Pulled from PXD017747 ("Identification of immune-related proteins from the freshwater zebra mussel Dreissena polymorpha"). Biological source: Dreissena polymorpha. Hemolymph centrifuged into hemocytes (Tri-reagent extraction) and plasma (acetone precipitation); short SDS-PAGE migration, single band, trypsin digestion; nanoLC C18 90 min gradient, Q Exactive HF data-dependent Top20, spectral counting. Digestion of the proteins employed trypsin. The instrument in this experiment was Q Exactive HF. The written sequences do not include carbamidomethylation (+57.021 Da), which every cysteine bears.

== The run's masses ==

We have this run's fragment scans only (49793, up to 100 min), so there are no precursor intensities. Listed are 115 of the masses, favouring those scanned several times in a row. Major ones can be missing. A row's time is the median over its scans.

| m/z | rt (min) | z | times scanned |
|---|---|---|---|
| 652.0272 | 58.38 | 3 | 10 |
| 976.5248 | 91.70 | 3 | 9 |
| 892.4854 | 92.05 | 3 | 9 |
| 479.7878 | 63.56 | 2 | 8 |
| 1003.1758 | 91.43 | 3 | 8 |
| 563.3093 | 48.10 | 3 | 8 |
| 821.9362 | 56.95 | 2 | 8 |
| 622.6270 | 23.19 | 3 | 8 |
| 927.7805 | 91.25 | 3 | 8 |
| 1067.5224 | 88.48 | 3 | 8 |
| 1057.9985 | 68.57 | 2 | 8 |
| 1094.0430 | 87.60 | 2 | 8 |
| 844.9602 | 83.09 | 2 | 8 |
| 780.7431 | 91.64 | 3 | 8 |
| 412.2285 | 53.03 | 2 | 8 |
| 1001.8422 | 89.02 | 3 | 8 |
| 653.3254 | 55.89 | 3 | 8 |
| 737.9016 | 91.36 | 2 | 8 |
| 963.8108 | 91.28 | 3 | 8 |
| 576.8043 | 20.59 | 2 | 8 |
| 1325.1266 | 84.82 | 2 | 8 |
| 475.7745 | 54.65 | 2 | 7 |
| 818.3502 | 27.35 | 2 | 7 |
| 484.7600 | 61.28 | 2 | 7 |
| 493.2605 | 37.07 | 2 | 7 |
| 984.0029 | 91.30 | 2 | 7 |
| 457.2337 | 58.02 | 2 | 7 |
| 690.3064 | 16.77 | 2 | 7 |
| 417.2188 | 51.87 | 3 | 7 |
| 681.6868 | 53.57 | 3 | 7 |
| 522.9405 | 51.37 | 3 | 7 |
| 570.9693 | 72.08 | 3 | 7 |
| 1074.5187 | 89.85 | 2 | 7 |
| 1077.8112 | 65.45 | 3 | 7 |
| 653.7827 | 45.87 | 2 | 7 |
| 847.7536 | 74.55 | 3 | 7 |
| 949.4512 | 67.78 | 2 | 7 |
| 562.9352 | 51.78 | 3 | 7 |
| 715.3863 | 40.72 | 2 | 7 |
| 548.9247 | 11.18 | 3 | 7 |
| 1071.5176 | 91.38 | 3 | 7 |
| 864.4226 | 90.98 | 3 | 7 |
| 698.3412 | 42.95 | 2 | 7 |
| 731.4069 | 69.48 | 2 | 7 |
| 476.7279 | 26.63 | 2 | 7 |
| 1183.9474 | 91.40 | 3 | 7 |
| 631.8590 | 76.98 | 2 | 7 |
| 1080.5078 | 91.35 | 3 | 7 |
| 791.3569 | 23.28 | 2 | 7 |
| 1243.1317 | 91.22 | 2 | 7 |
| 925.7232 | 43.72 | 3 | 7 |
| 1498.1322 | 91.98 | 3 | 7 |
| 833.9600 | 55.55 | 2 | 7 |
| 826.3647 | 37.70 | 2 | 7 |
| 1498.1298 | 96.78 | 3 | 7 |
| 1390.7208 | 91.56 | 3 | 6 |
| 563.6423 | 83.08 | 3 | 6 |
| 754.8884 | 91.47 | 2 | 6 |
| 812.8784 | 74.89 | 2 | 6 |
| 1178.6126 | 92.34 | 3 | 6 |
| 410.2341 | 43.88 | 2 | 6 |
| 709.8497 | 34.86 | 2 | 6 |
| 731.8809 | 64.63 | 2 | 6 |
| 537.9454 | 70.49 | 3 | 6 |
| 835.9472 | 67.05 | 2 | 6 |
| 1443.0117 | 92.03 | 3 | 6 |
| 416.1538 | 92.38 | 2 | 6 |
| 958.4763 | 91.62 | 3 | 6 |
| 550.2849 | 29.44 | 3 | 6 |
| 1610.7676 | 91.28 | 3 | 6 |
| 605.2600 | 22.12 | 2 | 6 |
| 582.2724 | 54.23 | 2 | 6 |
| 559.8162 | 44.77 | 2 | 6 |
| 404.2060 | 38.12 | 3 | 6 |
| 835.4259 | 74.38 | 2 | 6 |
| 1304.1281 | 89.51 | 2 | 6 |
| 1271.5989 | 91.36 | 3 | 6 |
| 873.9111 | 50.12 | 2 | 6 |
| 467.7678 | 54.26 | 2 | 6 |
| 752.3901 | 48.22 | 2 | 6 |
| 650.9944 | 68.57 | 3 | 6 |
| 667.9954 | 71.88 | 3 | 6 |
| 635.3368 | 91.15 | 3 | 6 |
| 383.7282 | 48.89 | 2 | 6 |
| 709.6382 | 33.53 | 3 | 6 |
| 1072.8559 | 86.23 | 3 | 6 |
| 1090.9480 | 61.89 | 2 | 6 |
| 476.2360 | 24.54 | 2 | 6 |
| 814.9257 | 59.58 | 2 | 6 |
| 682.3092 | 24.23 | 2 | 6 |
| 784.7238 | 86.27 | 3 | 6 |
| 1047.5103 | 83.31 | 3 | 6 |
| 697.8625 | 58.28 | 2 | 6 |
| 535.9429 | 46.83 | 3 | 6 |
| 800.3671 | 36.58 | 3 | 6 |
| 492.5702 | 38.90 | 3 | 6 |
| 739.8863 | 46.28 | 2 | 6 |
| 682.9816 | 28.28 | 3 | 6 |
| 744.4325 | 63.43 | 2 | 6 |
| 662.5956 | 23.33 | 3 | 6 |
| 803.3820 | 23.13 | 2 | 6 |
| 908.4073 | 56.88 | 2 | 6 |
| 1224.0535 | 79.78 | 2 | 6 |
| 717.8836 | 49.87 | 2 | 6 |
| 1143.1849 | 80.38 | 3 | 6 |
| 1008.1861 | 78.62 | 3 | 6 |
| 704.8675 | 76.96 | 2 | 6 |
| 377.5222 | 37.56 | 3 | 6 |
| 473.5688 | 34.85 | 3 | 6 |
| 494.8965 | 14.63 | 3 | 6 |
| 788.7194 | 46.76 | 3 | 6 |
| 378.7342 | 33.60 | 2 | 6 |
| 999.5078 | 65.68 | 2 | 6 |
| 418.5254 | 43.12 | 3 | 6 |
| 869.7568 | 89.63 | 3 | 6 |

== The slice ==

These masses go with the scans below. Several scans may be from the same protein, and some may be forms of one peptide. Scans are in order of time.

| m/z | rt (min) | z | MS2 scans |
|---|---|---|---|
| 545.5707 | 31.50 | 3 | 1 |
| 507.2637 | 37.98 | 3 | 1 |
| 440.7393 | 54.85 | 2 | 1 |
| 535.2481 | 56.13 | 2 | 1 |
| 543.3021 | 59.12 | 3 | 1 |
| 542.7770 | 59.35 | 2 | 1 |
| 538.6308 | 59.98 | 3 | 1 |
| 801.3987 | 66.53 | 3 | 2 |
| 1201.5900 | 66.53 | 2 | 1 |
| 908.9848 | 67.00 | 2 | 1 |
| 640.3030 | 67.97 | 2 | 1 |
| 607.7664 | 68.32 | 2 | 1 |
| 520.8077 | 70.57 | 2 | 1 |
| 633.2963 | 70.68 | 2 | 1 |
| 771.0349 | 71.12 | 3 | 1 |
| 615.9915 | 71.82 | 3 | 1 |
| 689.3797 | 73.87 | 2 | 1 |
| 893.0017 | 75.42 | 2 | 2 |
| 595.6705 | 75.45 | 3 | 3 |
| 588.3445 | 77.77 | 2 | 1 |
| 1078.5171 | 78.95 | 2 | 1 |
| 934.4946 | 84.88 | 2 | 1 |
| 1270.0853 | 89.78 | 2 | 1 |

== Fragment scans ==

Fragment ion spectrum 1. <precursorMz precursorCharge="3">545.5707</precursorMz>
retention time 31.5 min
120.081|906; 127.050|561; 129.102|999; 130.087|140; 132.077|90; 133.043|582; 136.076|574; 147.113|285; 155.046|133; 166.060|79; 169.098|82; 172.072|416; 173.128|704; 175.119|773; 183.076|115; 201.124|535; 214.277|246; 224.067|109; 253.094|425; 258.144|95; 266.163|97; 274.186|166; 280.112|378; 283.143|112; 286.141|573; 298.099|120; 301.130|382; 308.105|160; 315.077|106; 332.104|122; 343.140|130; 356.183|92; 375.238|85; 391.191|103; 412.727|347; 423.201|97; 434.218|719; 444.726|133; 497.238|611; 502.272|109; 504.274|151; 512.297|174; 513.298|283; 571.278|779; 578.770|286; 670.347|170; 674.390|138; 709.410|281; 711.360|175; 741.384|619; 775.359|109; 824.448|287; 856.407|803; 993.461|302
Proposed peptides:
- GNCFYHDAVHCVR 0.99
Protein: Uncharacterized protein (DPMN_104686, A0A9D4HDK9)
Matched peaks: imm. F at 120.081 | imm. C(cam) at 133.043 | imm. Y at 136.076 | b2-NH3 at 155.046 | b2 at 172.072 | y1 at 175.119 | int(HD) at 253.094 | y2 at 274.186 | int(CF-CO) at 280.112 | y4 2+ at 286.141 | int(HC) at 298.099 | int(YH) at 301.130 | int(CF) at 308.105 | b3-NH3 at 315.077 | b3 at 332.104 | int(HDAV) at 423.201 | y3 at 434.218 | y8 2+ at 497.238 | y4 at 571.278 | y9 2+ at 578.770 | y5 at 670.347 | y6 at 741.384 | y7 at 856.407 | y8 at 993.461

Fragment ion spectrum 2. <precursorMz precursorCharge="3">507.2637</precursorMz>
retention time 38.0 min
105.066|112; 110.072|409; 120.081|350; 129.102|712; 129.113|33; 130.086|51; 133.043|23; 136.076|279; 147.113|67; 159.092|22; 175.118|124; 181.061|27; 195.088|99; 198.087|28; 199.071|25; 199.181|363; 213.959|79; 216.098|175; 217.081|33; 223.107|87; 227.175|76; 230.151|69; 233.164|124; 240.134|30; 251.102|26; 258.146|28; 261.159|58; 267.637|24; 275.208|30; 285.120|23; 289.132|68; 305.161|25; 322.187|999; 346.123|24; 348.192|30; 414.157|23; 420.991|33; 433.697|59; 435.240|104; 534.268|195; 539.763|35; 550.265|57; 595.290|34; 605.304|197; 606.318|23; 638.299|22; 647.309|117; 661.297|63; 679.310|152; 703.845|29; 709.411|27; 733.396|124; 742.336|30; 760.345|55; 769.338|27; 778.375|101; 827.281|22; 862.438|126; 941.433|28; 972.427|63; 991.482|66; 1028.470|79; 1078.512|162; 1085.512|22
Proposed peptides:
- ILSQSEEKAPDFR 0.99
Protein: Fibrinogen C-terminal domain-containing protein (DPMN_055730, A0A9D4CR96)
Matched peaks: imm. F at 120.081 | imm. R at 129.113 | y1 at 175.118 | int(SQ-H2O) at 198.087 | int(SE-H2O) at 199.071 | a2 at 199.181 | int(SQ) at 216.098 | int(SE) at 217.081 | b2 at 227.175 | int(EK-CO) at 230.151 | int(EK-H2O) at 240.134 | int(EK) at 258.146 | y4 2+ at 267.637 | y2-NH3 at 305.161 | y2 at 322.187 | int(SEE) at 346.123 | y4 at 534.268 | y9 2+ at 539.763 | y5 at 605.304 | y11-H2O 2+ at 638.299 | y11 2+ at 647.309 | y12 2+ at 703.845 | y6 at 733.396 | y7 at 862.438 | y8 at 991.482 | y9 at 1078.512

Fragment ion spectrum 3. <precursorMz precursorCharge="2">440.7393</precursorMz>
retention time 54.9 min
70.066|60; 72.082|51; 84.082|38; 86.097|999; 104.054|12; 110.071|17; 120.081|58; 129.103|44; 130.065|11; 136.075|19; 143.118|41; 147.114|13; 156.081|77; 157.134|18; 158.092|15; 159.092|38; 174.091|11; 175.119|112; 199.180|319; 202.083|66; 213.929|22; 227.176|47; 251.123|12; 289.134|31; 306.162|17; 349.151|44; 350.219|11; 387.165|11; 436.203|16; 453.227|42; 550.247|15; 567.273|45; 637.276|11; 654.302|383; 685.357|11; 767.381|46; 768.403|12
Proposed peptides:
- LLSNFMR 0.99
Protein: Proteasome subunit alpha type (DPMN_044911, A0A9D4HZ59)
Matched peaks: imm. L/I at 86.097 | imm. M at 104.054 | imm. F at 120.081 | y1-NH3 at 158.092 | y1 at 175.119 | a2 at 199.180 | int(SN) at 202.083 | b2 at 227.176 | y2-NH3 at 289.134 | y2 at 306.162 | int(SNF) at 349.151 | y3-NH3 at 436.203 | y3 at 453.227 | y4-NH3 at 550.247 | y4 at 567.273 | y5-NH3 at 637.276 | y5 at 654.302 | y6 at 767.381

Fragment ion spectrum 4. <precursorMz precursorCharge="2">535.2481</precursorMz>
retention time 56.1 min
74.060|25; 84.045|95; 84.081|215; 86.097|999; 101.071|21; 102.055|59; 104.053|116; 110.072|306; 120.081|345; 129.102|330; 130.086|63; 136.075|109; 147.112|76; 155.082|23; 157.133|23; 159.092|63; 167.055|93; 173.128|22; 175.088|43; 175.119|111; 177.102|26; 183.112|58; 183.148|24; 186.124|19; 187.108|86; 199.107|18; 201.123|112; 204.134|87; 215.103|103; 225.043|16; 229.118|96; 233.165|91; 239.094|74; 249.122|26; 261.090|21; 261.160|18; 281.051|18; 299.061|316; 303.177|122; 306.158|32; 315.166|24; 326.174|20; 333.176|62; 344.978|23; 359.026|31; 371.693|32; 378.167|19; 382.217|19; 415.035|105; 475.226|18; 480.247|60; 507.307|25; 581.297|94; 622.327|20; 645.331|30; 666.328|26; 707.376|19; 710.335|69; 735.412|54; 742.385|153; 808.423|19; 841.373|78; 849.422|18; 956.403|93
Proposed peptides:
- IDMETFEGK 0.99
Protein: Fibrinogen C-terminal domain-containing protein (DPMN_055730, A0A9D4CR96) (or a close relative)
Matched peaks: imm. T at 74.060 | imm. E-H2O at 84.045 | imm. K-NH3 at 84.081 | imm. L/I at 86.097 | imm. E at 102.055 | imm. M at 104.053 | imm. F at 120.081 | y1-H2O at 129.102 | y1-NH3 at 130.086 | y1 at 147.112 | y2-H2O at 186.124 | y2-NH3 at 187.108 | a2 at 201.123 | y2 at 204.134 | b2 at 229.118 | int(TF) at 249.122 | int(ME) at 261.090 | y3-H2O at 315.166 | y3 at 333.176 | int(ETF) at 378.167 | y4 at 480.247 | y5 at 581.297 | y6 at 710.335 | y7 at 841.373 | y8 at 956.403

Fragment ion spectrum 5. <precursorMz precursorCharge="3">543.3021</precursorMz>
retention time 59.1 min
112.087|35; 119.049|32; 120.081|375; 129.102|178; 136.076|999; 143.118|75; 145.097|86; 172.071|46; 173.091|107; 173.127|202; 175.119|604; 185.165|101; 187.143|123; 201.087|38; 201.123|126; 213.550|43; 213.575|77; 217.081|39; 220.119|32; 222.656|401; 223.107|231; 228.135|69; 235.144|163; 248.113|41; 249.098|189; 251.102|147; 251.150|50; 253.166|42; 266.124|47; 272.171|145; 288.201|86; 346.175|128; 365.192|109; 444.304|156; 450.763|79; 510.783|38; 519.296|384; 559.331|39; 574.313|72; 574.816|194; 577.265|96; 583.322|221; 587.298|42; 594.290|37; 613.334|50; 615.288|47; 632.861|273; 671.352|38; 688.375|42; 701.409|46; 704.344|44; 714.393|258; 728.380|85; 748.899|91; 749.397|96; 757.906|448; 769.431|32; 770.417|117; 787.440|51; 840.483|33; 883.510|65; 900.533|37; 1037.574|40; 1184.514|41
Proposed peptides: unidentified

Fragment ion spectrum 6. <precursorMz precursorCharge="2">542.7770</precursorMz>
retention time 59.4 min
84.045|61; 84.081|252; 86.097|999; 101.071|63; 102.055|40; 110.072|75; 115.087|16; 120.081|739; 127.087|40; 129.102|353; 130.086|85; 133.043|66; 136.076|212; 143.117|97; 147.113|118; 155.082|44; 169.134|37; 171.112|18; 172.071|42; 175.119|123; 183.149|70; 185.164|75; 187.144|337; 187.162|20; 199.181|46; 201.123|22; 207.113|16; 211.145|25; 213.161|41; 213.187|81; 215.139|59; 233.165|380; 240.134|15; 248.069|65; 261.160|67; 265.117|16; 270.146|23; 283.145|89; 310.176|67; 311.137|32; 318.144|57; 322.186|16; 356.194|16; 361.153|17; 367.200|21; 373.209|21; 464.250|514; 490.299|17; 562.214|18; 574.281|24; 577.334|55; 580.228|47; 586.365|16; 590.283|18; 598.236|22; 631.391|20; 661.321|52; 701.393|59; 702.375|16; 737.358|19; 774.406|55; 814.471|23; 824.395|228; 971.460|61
Proposed peptides:
- LFSCLPGYK 0.99
Protein: Uncharacterized protein (DPMN_012695, A0A9D4N6H0)
Matched peaks: imm. K-NH3 at 84.081 | imm. L/I at 86.097 | imm. F at 120.081 | int(PG-CO) at 127.087 | y1-H2O at 129.102 | y1-NH3 at 130.086 | imm. C(cam) at 133.043 | imm. Y at 136.076 | y1 at 147.113 | int(PG) at 155.082 | int(LP-CO) at 183.149 | int(LP) at 211.145 | a2 at 233.165 | int(SC) at 248.069 | b2 at 261.160 | y2 at 310.176 | int(PGY) at 318.144 | int(SCL) at 361.153 | y3 at 367.200 | y4 at 464.250 | y5 at 577.334 | y6 at 737.358 | y7 at 824.395 | y8 at 971.460

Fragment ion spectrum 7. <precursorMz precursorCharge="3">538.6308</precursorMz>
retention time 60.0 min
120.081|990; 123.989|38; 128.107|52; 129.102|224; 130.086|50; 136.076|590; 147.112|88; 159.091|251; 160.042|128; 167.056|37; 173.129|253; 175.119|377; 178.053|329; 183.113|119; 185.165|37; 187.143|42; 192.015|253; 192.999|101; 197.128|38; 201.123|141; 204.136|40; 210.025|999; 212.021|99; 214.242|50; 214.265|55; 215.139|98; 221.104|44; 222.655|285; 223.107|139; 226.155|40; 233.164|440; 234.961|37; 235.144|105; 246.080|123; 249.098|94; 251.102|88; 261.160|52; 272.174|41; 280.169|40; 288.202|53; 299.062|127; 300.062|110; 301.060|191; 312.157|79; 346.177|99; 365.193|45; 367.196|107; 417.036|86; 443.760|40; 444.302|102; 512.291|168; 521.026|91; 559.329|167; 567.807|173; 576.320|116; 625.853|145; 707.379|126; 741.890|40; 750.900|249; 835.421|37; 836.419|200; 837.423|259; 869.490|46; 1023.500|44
Proposed peptides:
- LSYVQHIVDDLRR 0.99
Protein: Fibrinogen C-terminal domain-containing protein (DPMN_055730, A0A9D4CR96)
Matched peaks: imm. Y at 136.076 | a2 at 173.129 | y1 at 175.119 | b2-H2O at 183.113 | b2 at 201.123 | y3 2+ at 222.655 | y4 2+ at 280.169 | b3-H2O at 346.177 | int(VQH) at 365.193 | y7 2+ at 443.760 | y3 at 444.302 | y8 2+ at 512.291 | y4 at 559.329 | y9-NH3 2+ at 567.807 | y9 2+ at 576.320 | y10 2+ at 625.853 | y11 2+ at 707.379 | y12-H2O 2+ at 741.890 | y12 2+ at 750.900 | y7-NH3 at 869.490

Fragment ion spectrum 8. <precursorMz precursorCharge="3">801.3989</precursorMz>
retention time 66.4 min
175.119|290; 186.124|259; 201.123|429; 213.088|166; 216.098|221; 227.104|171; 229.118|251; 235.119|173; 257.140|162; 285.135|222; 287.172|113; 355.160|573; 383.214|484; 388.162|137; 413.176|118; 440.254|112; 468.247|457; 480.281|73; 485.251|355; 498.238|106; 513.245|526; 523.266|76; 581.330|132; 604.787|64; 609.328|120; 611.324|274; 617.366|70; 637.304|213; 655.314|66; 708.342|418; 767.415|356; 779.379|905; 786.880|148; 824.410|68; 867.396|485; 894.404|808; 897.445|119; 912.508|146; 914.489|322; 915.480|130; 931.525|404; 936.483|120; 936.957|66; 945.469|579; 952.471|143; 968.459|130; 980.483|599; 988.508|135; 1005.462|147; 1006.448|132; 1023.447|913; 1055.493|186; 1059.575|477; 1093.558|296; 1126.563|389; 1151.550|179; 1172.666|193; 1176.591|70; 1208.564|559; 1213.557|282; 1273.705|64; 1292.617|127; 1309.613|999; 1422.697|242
Proposed peptides:
- DLFHPEQLITGKEDAANNYAR 0.99
Protein: Tubulin alpha chain (DPMN_058801, A0A9D4C2S2)
Matched peaks: y1 at 175.119 | int(GK) at 186.124 | a2 at 201.123 | int(PE) at 227.104 | b2 at 229.118 | int(HP) at 235.119 | int(FH-CO) at 257.140 | int(FH) at 285.135 | int(TGK) at 287.172 | int(PEQ) at 355.160 | int(PEQL) at 468.247 | a4 at 485.251 | b4 at 513.245 | y4 at 523.266 | int(PEQLI) at 581.330 | y11 2+ at 604.787 | y5 at 637.304 | y12 2+ at 655.314 | y6 at 708.342 | y7 at 779.379 | b7 at 867.396 | y8 at 894.404 | y17-NH3 2+ at 936.957 | y17 2+ at 945.469 | b8 at 980.483 | y9 at 1023.447 | b9 at 1093.558 | y10 at 1151.550 | y11 at 1208.564 | y12 at 1309.613 | y13 at 1422.697

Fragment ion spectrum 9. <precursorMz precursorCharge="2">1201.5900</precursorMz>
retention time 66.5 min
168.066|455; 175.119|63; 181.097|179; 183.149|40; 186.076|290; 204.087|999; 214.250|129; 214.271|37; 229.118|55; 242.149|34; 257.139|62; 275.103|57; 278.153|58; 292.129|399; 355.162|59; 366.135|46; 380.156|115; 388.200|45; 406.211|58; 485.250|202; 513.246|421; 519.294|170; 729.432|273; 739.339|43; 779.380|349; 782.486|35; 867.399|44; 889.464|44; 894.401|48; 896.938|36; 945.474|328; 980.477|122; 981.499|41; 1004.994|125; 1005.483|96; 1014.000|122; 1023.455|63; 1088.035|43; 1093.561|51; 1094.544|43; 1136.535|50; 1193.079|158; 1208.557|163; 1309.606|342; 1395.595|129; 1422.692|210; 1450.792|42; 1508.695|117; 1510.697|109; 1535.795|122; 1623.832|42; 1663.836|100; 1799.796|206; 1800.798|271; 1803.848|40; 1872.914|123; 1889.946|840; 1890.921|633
Same neutral mass as scan 8, at another charge and at about the same time. Recurring here: that scan's y1, y7, y8, y9, y11, y12, y13 and y17 2+.
Proposed peptides:
- DLFHPEQLITGKEDAANNYAR 0.99
Protein: Tubulin alpha chain (DPMN_058801, A0A9D4C2S2)
Matched peaks: y1 at 175.119 | b2 at 229.118 | int(QL) at 242.149 | int(PEQ) at 355.162 | a4 at 485.250 | b4 at 513.246 | b6 at 739.339 | y7 at 779.380 | b7 at 867.399 | y8 at 894.401 | y16 2+ at 896.938 | y17 2+ at 945.474 | b8 at 980.477 | y18-H2O 2+ at 1004.994 | y18-NH3 2+ at 1005.483 | y18 2+ at 1014.000 | y9 at 1023.455 | b9 at 1093.561 | p-NH3 2+ at 1193.079 | y11 at 1208.557 | y12 at 1309.606 | y13 at 1422.692 | y14 at 1535.795 | b14 at 1623.832 | y15 at 1663.836 | y17-NH3 at 1872.914 | y17 at 1889.946

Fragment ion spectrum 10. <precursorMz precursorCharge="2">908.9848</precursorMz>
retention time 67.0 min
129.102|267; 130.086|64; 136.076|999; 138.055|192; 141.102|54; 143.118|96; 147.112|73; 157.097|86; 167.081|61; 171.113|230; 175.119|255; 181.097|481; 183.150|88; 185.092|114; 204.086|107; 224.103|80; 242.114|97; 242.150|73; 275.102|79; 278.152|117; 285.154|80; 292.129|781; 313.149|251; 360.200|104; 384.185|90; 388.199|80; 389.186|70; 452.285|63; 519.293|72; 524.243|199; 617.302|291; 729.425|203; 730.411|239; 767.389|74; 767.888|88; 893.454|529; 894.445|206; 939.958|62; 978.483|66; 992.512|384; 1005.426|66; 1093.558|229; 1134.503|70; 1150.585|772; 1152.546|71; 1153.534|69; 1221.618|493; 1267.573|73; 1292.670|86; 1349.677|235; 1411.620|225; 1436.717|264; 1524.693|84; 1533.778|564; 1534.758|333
Proposed peptides:
- GLLPSGAAGTVYIQENAR 0.99
Protein: Uncharacterized protein (DPMN_003927, A0A9D4MPT8)
Matched peaks: imm. Y at 136.076 | a2 at 143.118 | int(PS-CO) at 157.097 | int(PS-H2O) at 167.081 | b2 at 171.113 | y1 at 175.119 | int(PS) at 185.092 | int(PSG-H2O) at 224.103 | int(PSG) at 242.114 | int(IQ) at 242.150 | int(PSGA) at 313.149 | y3 at 360.200 | int(PSGAA) at 384.185 | y5 at 617.302 | y15 2+ at 767.389 | y15 2+ 13C at 767.888 | y7 at 893.454 | y8 at 992.512 | y9 at 1093.558 | y10 at 1150.585 | y11 at 1221.618 | y12 at 1292.670 | y13 at 1349.677 | y14 at 1436.717 | y15 at 1533.778

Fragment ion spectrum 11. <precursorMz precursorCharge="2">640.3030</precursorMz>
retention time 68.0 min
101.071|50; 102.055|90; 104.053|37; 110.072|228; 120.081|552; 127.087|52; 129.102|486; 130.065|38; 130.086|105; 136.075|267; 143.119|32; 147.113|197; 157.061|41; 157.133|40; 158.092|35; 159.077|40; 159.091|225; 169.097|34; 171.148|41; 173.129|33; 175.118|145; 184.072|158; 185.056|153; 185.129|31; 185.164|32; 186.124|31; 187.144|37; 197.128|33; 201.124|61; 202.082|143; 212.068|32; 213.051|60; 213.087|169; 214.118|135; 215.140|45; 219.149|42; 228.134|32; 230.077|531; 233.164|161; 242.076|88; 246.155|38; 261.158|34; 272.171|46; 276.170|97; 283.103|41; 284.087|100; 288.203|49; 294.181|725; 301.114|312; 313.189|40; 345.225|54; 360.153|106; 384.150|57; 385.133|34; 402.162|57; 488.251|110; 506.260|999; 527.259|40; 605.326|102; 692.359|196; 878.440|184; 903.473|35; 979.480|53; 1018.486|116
Proposed peptides:
- NDATWSVPDFK 0.99
Protein: Uncharacterized protein (DPMN_012695, A0A9D4N6H0)
Matched peaks: imm. F at 120.081 | y1-H2O at 129.102 | y1-NH3 at 130.086 | y1 at 147.113 | imm. W at 159.091 | int(VP) at 197.128 | a2 at 202.082 | b2-H2O at 212.068 | b2-NH3 at 213.051 | int(PD) at 213.087 | b2 at 230.077 | y2-H2O at 276.170 | b3-H2O at 283.103 | b3-NH3 at 284.087 | y2 at 294.181 | b3 at 301.114 | int(PDF) at 360.153 | b4-H2O at 384.150 | b4-NH3 at 385.133 | b4 at 402.162 | y4-H2O at 488.251 | y4 at 506.260 | y5 at 605.326 | y6 at 692.359 | y7 at 878.440 | y8 at 979.480

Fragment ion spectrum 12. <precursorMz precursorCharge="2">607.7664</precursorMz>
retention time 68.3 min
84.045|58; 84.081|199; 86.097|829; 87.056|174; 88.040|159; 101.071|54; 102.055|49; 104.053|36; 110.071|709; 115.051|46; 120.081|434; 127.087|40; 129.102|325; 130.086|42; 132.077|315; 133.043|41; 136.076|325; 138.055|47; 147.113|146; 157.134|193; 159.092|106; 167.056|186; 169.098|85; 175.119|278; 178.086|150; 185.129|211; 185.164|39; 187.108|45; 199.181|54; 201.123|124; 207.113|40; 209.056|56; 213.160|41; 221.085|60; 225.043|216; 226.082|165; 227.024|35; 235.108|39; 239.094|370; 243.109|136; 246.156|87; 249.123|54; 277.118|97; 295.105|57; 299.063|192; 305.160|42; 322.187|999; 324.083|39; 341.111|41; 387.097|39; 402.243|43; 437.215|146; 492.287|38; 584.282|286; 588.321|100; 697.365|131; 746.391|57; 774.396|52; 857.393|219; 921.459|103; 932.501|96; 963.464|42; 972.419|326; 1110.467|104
Proposed peptides:
- NQDCIFDFR 0.99
Protein: Uncharacterized protein (DPMN_104686, A0A9D4HDK9)
Matched peaks: imm. Q-NH3 at 84.045 | imm. L/I at 86.097 | a1 at 87.056 | imm. D at 88.040 | imm. Q at 101.071 | imm. F at 120.081 | imm. C(cam) at 133.043 | y1 at 175.119 | b2-NH3 at 226.082 | b2 at 243.109 | y2-NH3 at 305.160 | y2 at 322.187 | b3-NH3 at 341.111 | y3 at 437.215 | y4 at 584.282 | y5 at 697.365 | y6 at 857.393 | y7 at 972.419

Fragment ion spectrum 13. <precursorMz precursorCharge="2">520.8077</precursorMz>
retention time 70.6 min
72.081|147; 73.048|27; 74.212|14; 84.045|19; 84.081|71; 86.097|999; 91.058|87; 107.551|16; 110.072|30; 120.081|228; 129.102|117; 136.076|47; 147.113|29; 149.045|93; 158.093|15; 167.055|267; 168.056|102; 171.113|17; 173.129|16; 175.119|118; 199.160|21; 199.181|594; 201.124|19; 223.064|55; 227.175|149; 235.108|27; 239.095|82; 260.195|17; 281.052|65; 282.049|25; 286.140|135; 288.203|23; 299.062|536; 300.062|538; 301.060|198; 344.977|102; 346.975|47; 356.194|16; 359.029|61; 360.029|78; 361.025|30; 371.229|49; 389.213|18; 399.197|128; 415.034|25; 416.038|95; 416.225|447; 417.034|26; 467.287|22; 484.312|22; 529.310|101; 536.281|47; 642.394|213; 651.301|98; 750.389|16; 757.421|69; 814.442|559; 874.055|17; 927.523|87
Proposed peptides:
- LLGDLIPGSR 0.99
Protein: Collagen IV NC1 domain-containing protein (DPMN_136100, A0A9D4G554)
Matched peaks: imm. L/I at 86.097 | y1-NH3 at 158.093 | int(LG) at 171.113 | y1 at 175.119 | a2 at 199.181 | b2 at 227.175 | int(LGD) at 286.140 | y4-NH3 at 399.197 | y4 at 416.225 | y5 at 529.310 | y6 at 642.394 | y7 at 757.421 | y8 at 814.442 | y9 at 927.523

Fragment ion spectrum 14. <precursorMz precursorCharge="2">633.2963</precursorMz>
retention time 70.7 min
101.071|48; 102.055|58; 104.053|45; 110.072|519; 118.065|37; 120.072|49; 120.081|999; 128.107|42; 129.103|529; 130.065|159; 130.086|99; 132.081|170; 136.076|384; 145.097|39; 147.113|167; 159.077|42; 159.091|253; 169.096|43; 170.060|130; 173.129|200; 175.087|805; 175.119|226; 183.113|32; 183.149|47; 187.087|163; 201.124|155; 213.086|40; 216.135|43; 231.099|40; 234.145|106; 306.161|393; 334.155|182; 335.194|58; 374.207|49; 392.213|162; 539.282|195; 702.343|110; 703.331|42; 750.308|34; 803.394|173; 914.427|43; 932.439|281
Proposed peptides:
- FWETYFGTSK 0.99
Protein: glucuronosyl-galactosyl-proteoglycan 4-alpha-N-acetylglucosaminyltransferase (DPMN_109027, A0A9D4KA07)
Matched peaks: imm. E at 102.055 | imm. F at 120.081 | y1-H2O at 129.103 | y1-NH3 at 130.086 | imm. Y at 136.076 | y1 at 147.113 | int(GT) at 159.077 | imm. W at 159.091 | int(ET-H2O) at 213.086 | y2-H2O at 216.135 | int(ET) at 231.099 | y2 at 234.145 | a2 at 306.161 | b2 at 334.155 | y3 at 335.194 | y4-H2O at 374.207 | y4 at 392.213 | y5 at 539.282 | y6 at 702.343 | y7 at 803.394 | y8-H2O at 914.427 | y8 at 932.439

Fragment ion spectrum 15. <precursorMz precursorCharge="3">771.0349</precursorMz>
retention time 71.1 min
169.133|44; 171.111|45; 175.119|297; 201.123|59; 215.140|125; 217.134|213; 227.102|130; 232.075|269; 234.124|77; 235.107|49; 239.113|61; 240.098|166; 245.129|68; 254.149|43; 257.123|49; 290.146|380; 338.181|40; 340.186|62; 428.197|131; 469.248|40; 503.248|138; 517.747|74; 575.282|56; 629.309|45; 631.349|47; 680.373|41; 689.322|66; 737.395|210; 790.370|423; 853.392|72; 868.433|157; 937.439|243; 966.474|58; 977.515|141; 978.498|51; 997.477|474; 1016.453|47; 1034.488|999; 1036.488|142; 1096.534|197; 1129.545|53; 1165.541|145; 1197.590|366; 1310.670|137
Proposed peptides:
- QQVCKPELYMPFTNGLDDR 0.99
Protein: Uncharacterized protein (DPMN_012695, A0A9D4N6H0)
Matched peaks: int(GL) at 171.111 | y1 at 175.119 | int(PF-CO) at 217.134 | int(PE) at 227.102 | b2-H2O at 239.113 | b2-NH3 at 240.098 | int(PF) at 245.129 | b2 at 257.123 | y2 at 290.146 | b3-H2O at 338.181 | int(PEL) at 340.186 | int(PELY) at 503.248 | y9 2+ at 517.747 | y5 at 575.282 | y6 at 689.322 | y7 at 790.370 | b7-NH3 at 853.392 | y8 at 937.439 | b8-NH3 at 966.474 | y9 at 1034.488 | b9-NH3 at 1129.545 | y10 at 1165.541

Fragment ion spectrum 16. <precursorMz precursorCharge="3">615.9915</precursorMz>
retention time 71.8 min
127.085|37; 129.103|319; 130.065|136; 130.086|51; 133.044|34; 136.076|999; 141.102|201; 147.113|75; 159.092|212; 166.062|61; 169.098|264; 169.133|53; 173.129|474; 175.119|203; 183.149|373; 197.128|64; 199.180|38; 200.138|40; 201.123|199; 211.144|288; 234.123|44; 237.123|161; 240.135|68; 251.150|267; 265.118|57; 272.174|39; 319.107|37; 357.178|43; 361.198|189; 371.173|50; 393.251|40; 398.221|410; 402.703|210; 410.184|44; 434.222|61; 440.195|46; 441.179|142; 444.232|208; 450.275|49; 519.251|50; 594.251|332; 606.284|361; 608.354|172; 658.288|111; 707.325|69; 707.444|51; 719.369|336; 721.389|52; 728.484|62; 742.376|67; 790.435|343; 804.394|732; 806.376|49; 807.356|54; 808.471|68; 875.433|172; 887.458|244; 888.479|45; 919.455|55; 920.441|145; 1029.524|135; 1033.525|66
Proposed peptides:
- IHFPLVTYAPICSAEK 0.99
Protein: a variant or close relative of Tubulin alpha chain (DPMN_058801, A0A9D4C2S2)
Matched peaks: y1-H2O at 129.103 | y1-NH3 at 130.086 | imm. C(cam) at 133.044 | imm. Y at 136.076 | y1 at 147.113 | b2 at 251.150 | int(CSA) at 319.107 | int(PIC) at 371.173 | b3 at 398.221 | y7 2+ at 402.703 | y4 at 434.222 | y5 at 594.251 | b5 at 608.354 | int(PICSAE) at 658.288 | y7 at 804.394 | b7 at 808.471 | y8 at 875.433

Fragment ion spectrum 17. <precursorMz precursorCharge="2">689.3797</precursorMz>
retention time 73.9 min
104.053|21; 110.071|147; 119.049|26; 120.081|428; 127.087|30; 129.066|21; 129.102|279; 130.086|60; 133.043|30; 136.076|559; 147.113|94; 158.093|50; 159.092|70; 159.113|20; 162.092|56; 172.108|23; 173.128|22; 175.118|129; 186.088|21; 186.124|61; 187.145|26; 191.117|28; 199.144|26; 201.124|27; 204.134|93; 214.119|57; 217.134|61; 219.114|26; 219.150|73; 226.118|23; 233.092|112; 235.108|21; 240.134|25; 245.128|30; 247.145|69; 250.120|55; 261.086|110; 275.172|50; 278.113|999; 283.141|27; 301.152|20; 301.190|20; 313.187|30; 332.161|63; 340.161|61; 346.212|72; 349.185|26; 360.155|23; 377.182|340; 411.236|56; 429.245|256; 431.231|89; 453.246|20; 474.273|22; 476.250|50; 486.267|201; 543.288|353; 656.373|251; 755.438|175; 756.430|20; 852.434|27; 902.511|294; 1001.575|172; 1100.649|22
Proposed peptides:
- YNVVFVLGGPGAGK 0.99
Protein: UMP-CMP kinase (DPMN_073872, A0A9D4BMS1)
Matched peaks: imm. F at 120.081 | int(GA) at 129.066 | y1-H2O at 129.102 | y1-NH3 at 130.086 | imm. Y at 136.076 | y1 at 147.113 | int(GAG) at 186.088 | y2-H2O at 186.124 | int(VV) at 199.144 | y2 at 204.134 | int(NV) at 214.119 | int(VF-CO) at 219.150 | int(PGA) at 226.118 | int(VF) at 247.145 | a2 at 250.120 | b2-NH3 at 261.086 | y3 at 275.172 | b2 at 278.113 | int(GPGA) at 283.141 | int(NVV) at 313.187 | int(VVF) at 346.212 | a3 at 349.185 | b3-NH3 at 360.155 | b3 at 377.182 | y5 at 429.245 | b4 at 476.250 | y6 at 486.267 | y7 at 543.288 | y8 at 656.373 | y9 at 755.438 | y10 at 902.511 | y11 at 1001.575 | y12 at 1100.649

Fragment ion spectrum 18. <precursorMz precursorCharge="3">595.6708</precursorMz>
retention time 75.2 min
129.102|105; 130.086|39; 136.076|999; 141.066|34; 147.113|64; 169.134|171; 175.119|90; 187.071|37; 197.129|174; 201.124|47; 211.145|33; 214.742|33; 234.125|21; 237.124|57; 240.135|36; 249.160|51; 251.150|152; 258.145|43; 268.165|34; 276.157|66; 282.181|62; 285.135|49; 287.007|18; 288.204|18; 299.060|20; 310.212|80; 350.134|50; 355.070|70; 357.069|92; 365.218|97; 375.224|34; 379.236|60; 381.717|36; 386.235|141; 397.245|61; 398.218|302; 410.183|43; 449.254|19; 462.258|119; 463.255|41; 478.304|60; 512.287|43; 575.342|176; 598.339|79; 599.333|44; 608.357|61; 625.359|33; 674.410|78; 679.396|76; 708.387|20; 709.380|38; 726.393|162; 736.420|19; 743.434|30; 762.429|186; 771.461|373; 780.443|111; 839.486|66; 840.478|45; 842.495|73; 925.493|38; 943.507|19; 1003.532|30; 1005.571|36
Proposed peptides:
- IHFPLATYAPVISVEK 0.99
Protein: Tubulin alpha chain (DPMN_058801, A0A9D4C2S2)
Matched peaks: y1-H2O at 129.102 | y1-NH3 at 130.086 | imm. Y at 136.076 | y1 at 147.113 | int(PV-CO) at 169.134 | int(PV) at 197.129 | int(IS) at 201.124 | int(PL) at 211.145 | b2 at 251.150 | y2-H2O at 258.145 | int(APV) at 268.165 | y2 at 276.157 | int(PLA) at 282.181 | int(HF) at 285.135 | int(PVI) at 310.212 | y3 at 375.224 | b7-H2O 2+ at 381.717 | y7 2+ at 386.235 | int(PVIS) at 397.245 | b3 at 398.218 | y4 at 462.258 | b8-H2O 2+ at 463.255 | y14 3+ at 512.287 | y5 at 575.342 | b5 at 608.357 | int(PVISVE) at 625.359 | y6 at 674.410 | b6 at 679.396 | b7-H2O at 762.429 | y7 at 771.461 | b7 at 780.443 | y8 at 842.495 | b8-H2O at 925.493 | b8 at 943.507 | y9 at 1005.571

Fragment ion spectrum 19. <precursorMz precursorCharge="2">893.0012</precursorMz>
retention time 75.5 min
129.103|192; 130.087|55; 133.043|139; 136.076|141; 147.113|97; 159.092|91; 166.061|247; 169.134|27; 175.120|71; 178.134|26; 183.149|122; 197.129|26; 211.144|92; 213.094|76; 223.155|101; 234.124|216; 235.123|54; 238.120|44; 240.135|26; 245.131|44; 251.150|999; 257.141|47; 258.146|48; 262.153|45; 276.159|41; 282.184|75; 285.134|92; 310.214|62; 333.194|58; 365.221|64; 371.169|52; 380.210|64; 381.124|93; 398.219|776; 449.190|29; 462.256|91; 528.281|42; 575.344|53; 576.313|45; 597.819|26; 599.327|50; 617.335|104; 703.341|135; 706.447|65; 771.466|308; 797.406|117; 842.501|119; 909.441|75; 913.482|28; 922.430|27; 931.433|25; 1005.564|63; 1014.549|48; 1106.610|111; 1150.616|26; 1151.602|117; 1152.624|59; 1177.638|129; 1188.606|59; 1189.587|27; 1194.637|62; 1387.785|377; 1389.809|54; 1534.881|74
Same neutral mass as scan 18, in a different charge state and at about the same time. The peaks in common include scan 18's b3, y1, y2, y4, y5, y7, y8 and y9.
Proposed peptides:
- IHFPLATYAPVISVEK 0.99
Protein: Tubulin alpha chain (DPMN_058801, A0A9D4C2S2)
Matched peaks: y1-H2O at 129.103 | y1-NH3 at 130.087 | imm. Y at 136.076 | y1 at 147.113 | int(PV-CO) at 169.134 | int(PL-CO) at 183.149 | int(PV) at 197.129 | int(PL) at 211.144 | a2 at 223.155 | int(FP) at 245.131 | b2 at 251.150 | int(HF-CO) at 257.141 | y2-H2O at 258.146 | y2 at 276.159 | int(PLA) at 282.184 | int(HF) at 285.134 | int(PVI) at 310.214 | b3-H2O at 380.210 | b3 at 398.219 | y4 at 462.256 | y5 at 575.344 | int(PLATYA) at 617.335 | y7 at 771.466 | y8 at 842.501 | y9 at 1005.564 | b9 at 1014.549 | y10 at 1106.610 | y11 at 1177.638 | y13 at 1387.785 | y14 at 1534.881

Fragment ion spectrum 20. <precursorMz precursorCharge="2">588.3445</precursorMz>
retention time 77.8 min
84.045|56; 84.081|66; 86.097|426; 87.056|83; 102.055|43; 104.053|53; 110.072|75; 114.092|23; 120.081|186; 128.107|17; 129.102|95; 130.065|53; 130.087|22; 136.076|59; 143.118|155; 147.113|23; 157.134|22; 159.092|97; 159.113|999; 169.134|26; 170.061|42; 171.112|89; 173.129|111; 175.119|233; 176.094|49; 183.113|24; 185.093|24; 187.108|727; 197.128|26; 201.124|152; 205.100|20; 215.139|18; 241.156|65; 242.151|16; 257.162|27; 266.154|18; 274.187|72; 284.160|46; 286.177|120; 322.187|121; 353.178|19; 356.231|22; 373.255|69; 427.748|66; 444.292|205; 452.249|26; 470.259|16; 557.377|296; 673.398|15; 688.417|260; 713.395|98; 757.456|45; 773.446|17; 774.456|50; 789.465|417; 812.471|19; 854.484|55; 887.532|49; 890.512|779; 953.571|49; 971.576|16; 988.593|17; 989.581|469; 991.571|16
Proposed peptides:
- SVVTTMLAVVR 0.99
Protein: glucuronosyl-galactosyl-proteoglycan 4-alpha-N-acetylglucosaminyltransferase (DPMN_109027, A0A9D4KA07)
Matched peaks: imm. L/I at 86.097 | imm. M at 104.053 | int(AV-CO) at 143.118 | a2 at 159.113 | int(AV) at 171.112 | int(VT-CO) at 173.129 | y1 at 175.119 | int(VT-H2O) at 183.113 | b2 at 187.108 | int(VT) at 201.124 | y2-NH3 at 257.162 | y2 at 274.187 | b3 at 286.177 | y3-NH3 at 356.231 | y3 at 373.255 | y4 at 444.292 | b5-H2O at 470.259 | y5 at 557.377 | y6 at 688.417 | y7 at 789.465 | y8 at 890.512 | y9-H2O at 971.576 | y9 at 989.581

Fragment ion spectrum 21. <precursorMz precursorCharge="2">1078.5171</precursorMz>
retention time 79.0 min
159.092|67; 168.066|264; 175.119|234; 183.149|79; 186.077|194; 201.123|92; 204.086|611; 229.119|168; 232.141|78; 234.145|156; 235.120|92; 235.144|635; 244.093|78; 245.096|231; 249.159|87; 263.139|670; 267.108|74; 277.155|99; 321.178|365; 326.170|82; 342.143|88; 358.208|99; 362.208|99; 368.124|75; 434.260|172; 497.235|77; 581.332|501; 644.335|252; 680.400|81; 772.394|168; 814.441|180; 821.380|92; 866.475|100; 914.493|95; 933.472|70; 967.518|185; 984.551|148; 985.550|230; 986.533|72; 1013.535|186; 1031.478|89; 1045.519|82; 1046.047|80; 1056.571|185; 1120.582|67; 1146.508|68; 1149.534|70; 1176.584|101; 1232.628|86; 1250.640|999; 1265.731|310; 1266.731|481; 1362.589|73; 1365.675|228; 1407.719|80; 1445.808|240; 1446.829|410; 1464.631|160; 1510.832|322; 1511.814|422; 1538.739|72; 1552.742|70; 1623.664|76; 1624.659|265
Proposed peptides:
- YVVENGEDPGETWVFLSSK 0.99
Protein: GDP-L-fucose synthase (DPMN_046022, A0A9D4D7M2)
Matched peaks: imm. W at 159.092 | y2 at 234.145 | a2 at 235.144 | b2 at 263.139 | y3 at 321.178 | b3 at 362.208 | y4 at 434.260 | y5 at 581.332 | y6 at 680.400 | y7 at 866.475 | y8 at 967.518 | y11-H2O at 1232.628 | y11 at 1250.640 | y12 at 1365.675

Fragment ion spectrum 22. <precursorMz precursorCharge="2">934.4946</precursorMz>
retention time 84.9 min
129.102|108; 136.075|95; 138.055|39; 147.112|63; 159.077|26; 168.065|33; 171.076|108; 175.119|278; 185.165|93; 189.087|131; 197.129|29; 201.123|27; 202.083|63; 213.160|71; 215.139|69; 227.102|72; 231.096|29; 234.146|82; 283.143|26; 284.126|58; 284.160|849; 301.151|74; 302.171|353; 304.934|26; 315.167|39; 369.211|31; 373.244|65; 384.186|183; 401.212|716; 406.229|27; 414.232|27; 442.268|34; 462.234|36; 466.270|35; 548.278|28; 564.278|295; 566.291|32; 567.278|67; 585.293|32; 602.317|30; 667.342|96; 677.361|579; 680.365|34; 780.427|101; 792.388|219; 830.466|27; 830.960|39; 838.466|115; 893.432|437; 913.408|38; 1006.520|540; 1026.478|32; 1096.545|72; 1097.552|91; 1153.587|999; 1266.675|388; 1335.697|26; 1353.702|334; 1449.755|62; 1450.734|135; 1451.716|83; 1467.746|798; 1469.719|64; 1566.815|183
Proposed peptides:
- STLVNSLFLTDLYPER 0.99
Protein: Septin (DPMN_013762, A0A9D4N610)
Matched peaks: imm. Y at 136.075 | b2-H2O at 171.076 | y1 at 175.119 | int(LV-CO) at 185.165 | b2 at 189.087 | int(TL-H2O) at 197.129 | int(SL) at 201.123 | int(NS) at 202.083 | int(LV) at 213.160 | int(TL) at 215.139 | int(PE) at 227.102 | b3-H2O at 284.160 | int(VNS) at 301.151 | b3 at 302.171 | int(NSL) at 315.167 | y3-NH3 at 384.186 | y3 at 401.212 | int(LVNS) at 414.232 | int(NSLF) at 462.234 | y4 at 564.278 | b6-NH3 at 585.293 | b6 at 602.317 | y5 at 677.361 | y6 at 792.388 | y7 at 893.432 | y8 at 1006.520 | y9 at 1153.587 | y10 at 1266.675 | y11-H2O at 1335.697 | y11 at 1353.702 | b13-H2O at 1449.755 | b13-NH3 at 1450.734 | y13 at 1566.815

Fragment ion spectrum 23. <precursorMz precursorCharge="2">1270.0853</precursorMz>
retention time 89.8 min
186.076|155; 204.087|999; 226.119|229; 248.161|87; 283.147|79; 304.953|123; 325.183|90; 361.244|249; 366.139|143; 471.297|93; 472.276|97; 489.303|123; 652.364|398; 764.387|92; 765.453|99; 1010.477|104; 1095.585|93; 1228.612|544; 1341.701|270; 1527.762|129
Proposed peptides:
- AGFGDMNGDFWLGNEYLYQLTK 0.90
Protein: a variant or close relative of Fibrinogen C-terminal domain-containing protein (DPMN_055730, A0A9D4CR96)
Matched peaks: y2 at 248.161 | y3 at 361.244 | y4-H2O at 471.297 | y4-NH3 at 472.276 | y4 at 489.303 | y5 at 652.364 | y12 2+ at 764.387 | y6 at 765.453 | y10 at 1228.612 | y11 at 1341.701 | y12 at 1527.762

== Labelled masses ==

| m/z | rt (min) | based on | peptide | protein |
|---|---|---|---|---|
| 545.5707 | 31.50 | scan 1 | GNCFYHDAVHCVR | Uncharacterized protein (A0A9D4HDK9) |
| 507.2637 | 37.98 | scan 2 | ILSQSEEKAPDFR | Fibrinogen C-terminal domain-containing protein (A0A9D4CR96) |
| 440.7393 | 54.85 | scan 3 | LLSNFMR | Proteasome subunit alpha type (A0A9D4HZ59) |
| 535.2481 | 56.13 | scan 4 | IDMETFEGK | Fibrinogen C-terminal domain-containing protein (A0A9D4CR96) (or a close relative) |
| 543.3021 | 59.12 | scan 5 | not assigned | - |
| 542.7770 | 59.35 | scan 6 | LFSCLPGYK | Uncharacterized protein (A0A9D4N6H0) |
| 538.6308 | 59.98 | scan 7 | LSYVQHIVDDLRR | Fibrinogen C-terminal domain-containing protein (A0A9D4CR96) |
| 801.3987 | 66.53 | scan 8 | DLFHPEQLITGKEDAANNYAR | Tubulin alpha chain (A0A9D4C2S2) |
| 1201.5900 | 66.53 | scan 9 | DLFHPEQLITGKEDAANNYAR | Tubulin alpha chain (A0A9D4C2S2) |
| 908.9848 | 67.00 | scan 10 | GLLPSGAAGTVYIQENAR | Uncharacterized protein (A0A9D4MPT8) |
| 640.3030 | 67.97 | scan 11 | NDATWSVPDFK | Uncharacterized protein (A0A9D4N6H0) |
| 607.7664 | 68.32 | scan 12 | NQDCIFDFR | Uncharacterized protein (A0A9D4HDK9) |
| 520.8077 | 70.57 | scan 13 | LLGDLIPGSR | Collagen IV NC1 domain-containing protein (A0A9D4G554) |
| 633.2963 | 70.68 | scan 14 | FWETYFGTSK | glucuronosyl-galactosyl-proteoglycan 4-alpha-N-acetylglucosaminyltransferase (A0A9D4KA07) |
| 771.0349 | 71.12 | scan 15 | QQVCKPELYMPFTNGLDDR | Uncharacterized protein (A0A9D4N6H0) |
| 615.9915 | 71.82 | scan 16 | IHFPLVTYAPICSAEK | a variant or close relative of Tubulin alpha chain (A0A9D4C2S2) |
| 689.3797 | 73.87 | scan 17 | YNVVFVLGGPGAGK | UMP-CMP kinase (A0A9D4BMS1) |
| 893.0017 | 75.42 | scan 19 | IHFPLATYAPVISVEK | Tubulin alpha chain (A0A9D4C2S2) |
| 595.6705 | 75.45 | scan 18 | IHFPLATYAPVISVEK | Tubulin alpha chain (A0A9D4C2S2) |
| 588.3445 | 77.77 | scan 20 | SVVTTMLAVVR | glucuronosyl-galactosyl-proteoglycan 4-alpha-N-acetylglucosaminyltransferase (A0A9D4KA07) |
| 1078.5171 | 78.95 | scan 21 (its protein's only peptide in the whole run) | YVVENGEDPGETWVFLSSK | GDP-L-fucose synthase (A0A9D4D7M2) (rests on one peptide) |
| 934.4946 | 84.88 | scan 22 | STLVNSLFLTDLYPER | Septin (A0A9D4N610) |
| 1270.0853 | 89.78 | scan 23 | AGFGDMNGDFWLGNEYLYQLTK | a variant or close relative of Fibrinogen C-terminal domain-containing protein (A0A9D4CR96) |

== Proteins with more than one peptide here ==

- Scans 1 and 12: 2 peptides of Uncharacterized protein (DPMN_104686, A0A9D4HDK9). These scans cover residues 531-543 and 872-880 of its 1026 residues.
- Scans 2, 4, 7 and 23: 4 peptides of Fibrinogen C-terminal domain-containing protein (DPMN_055730, A0A9D4CR96) or of its close relatives.
- Scans 6, 11 and 15: 3 peptides of Uncharacterized protein (DPMN_012695, A0A9D4N6H0). These scans cover residues 857-865, 876-886 and 1254-1272 of its 1446 residues.
- Scans 8, 9, 16, 18 and 19: 3 peptides of Tubulin alpha chain (DPMN_058801, A0A9D4C2S2) or of its close relatives.
- Scans 14 and 20: 2 peptides of glucuronosyl-galactosyl-proteoglycan 4-alpha-N-acetylglucosaminyltransferase (DPMN_109027, A0A9D4KA07). These scans cover residues 543-563 of its 944 residues.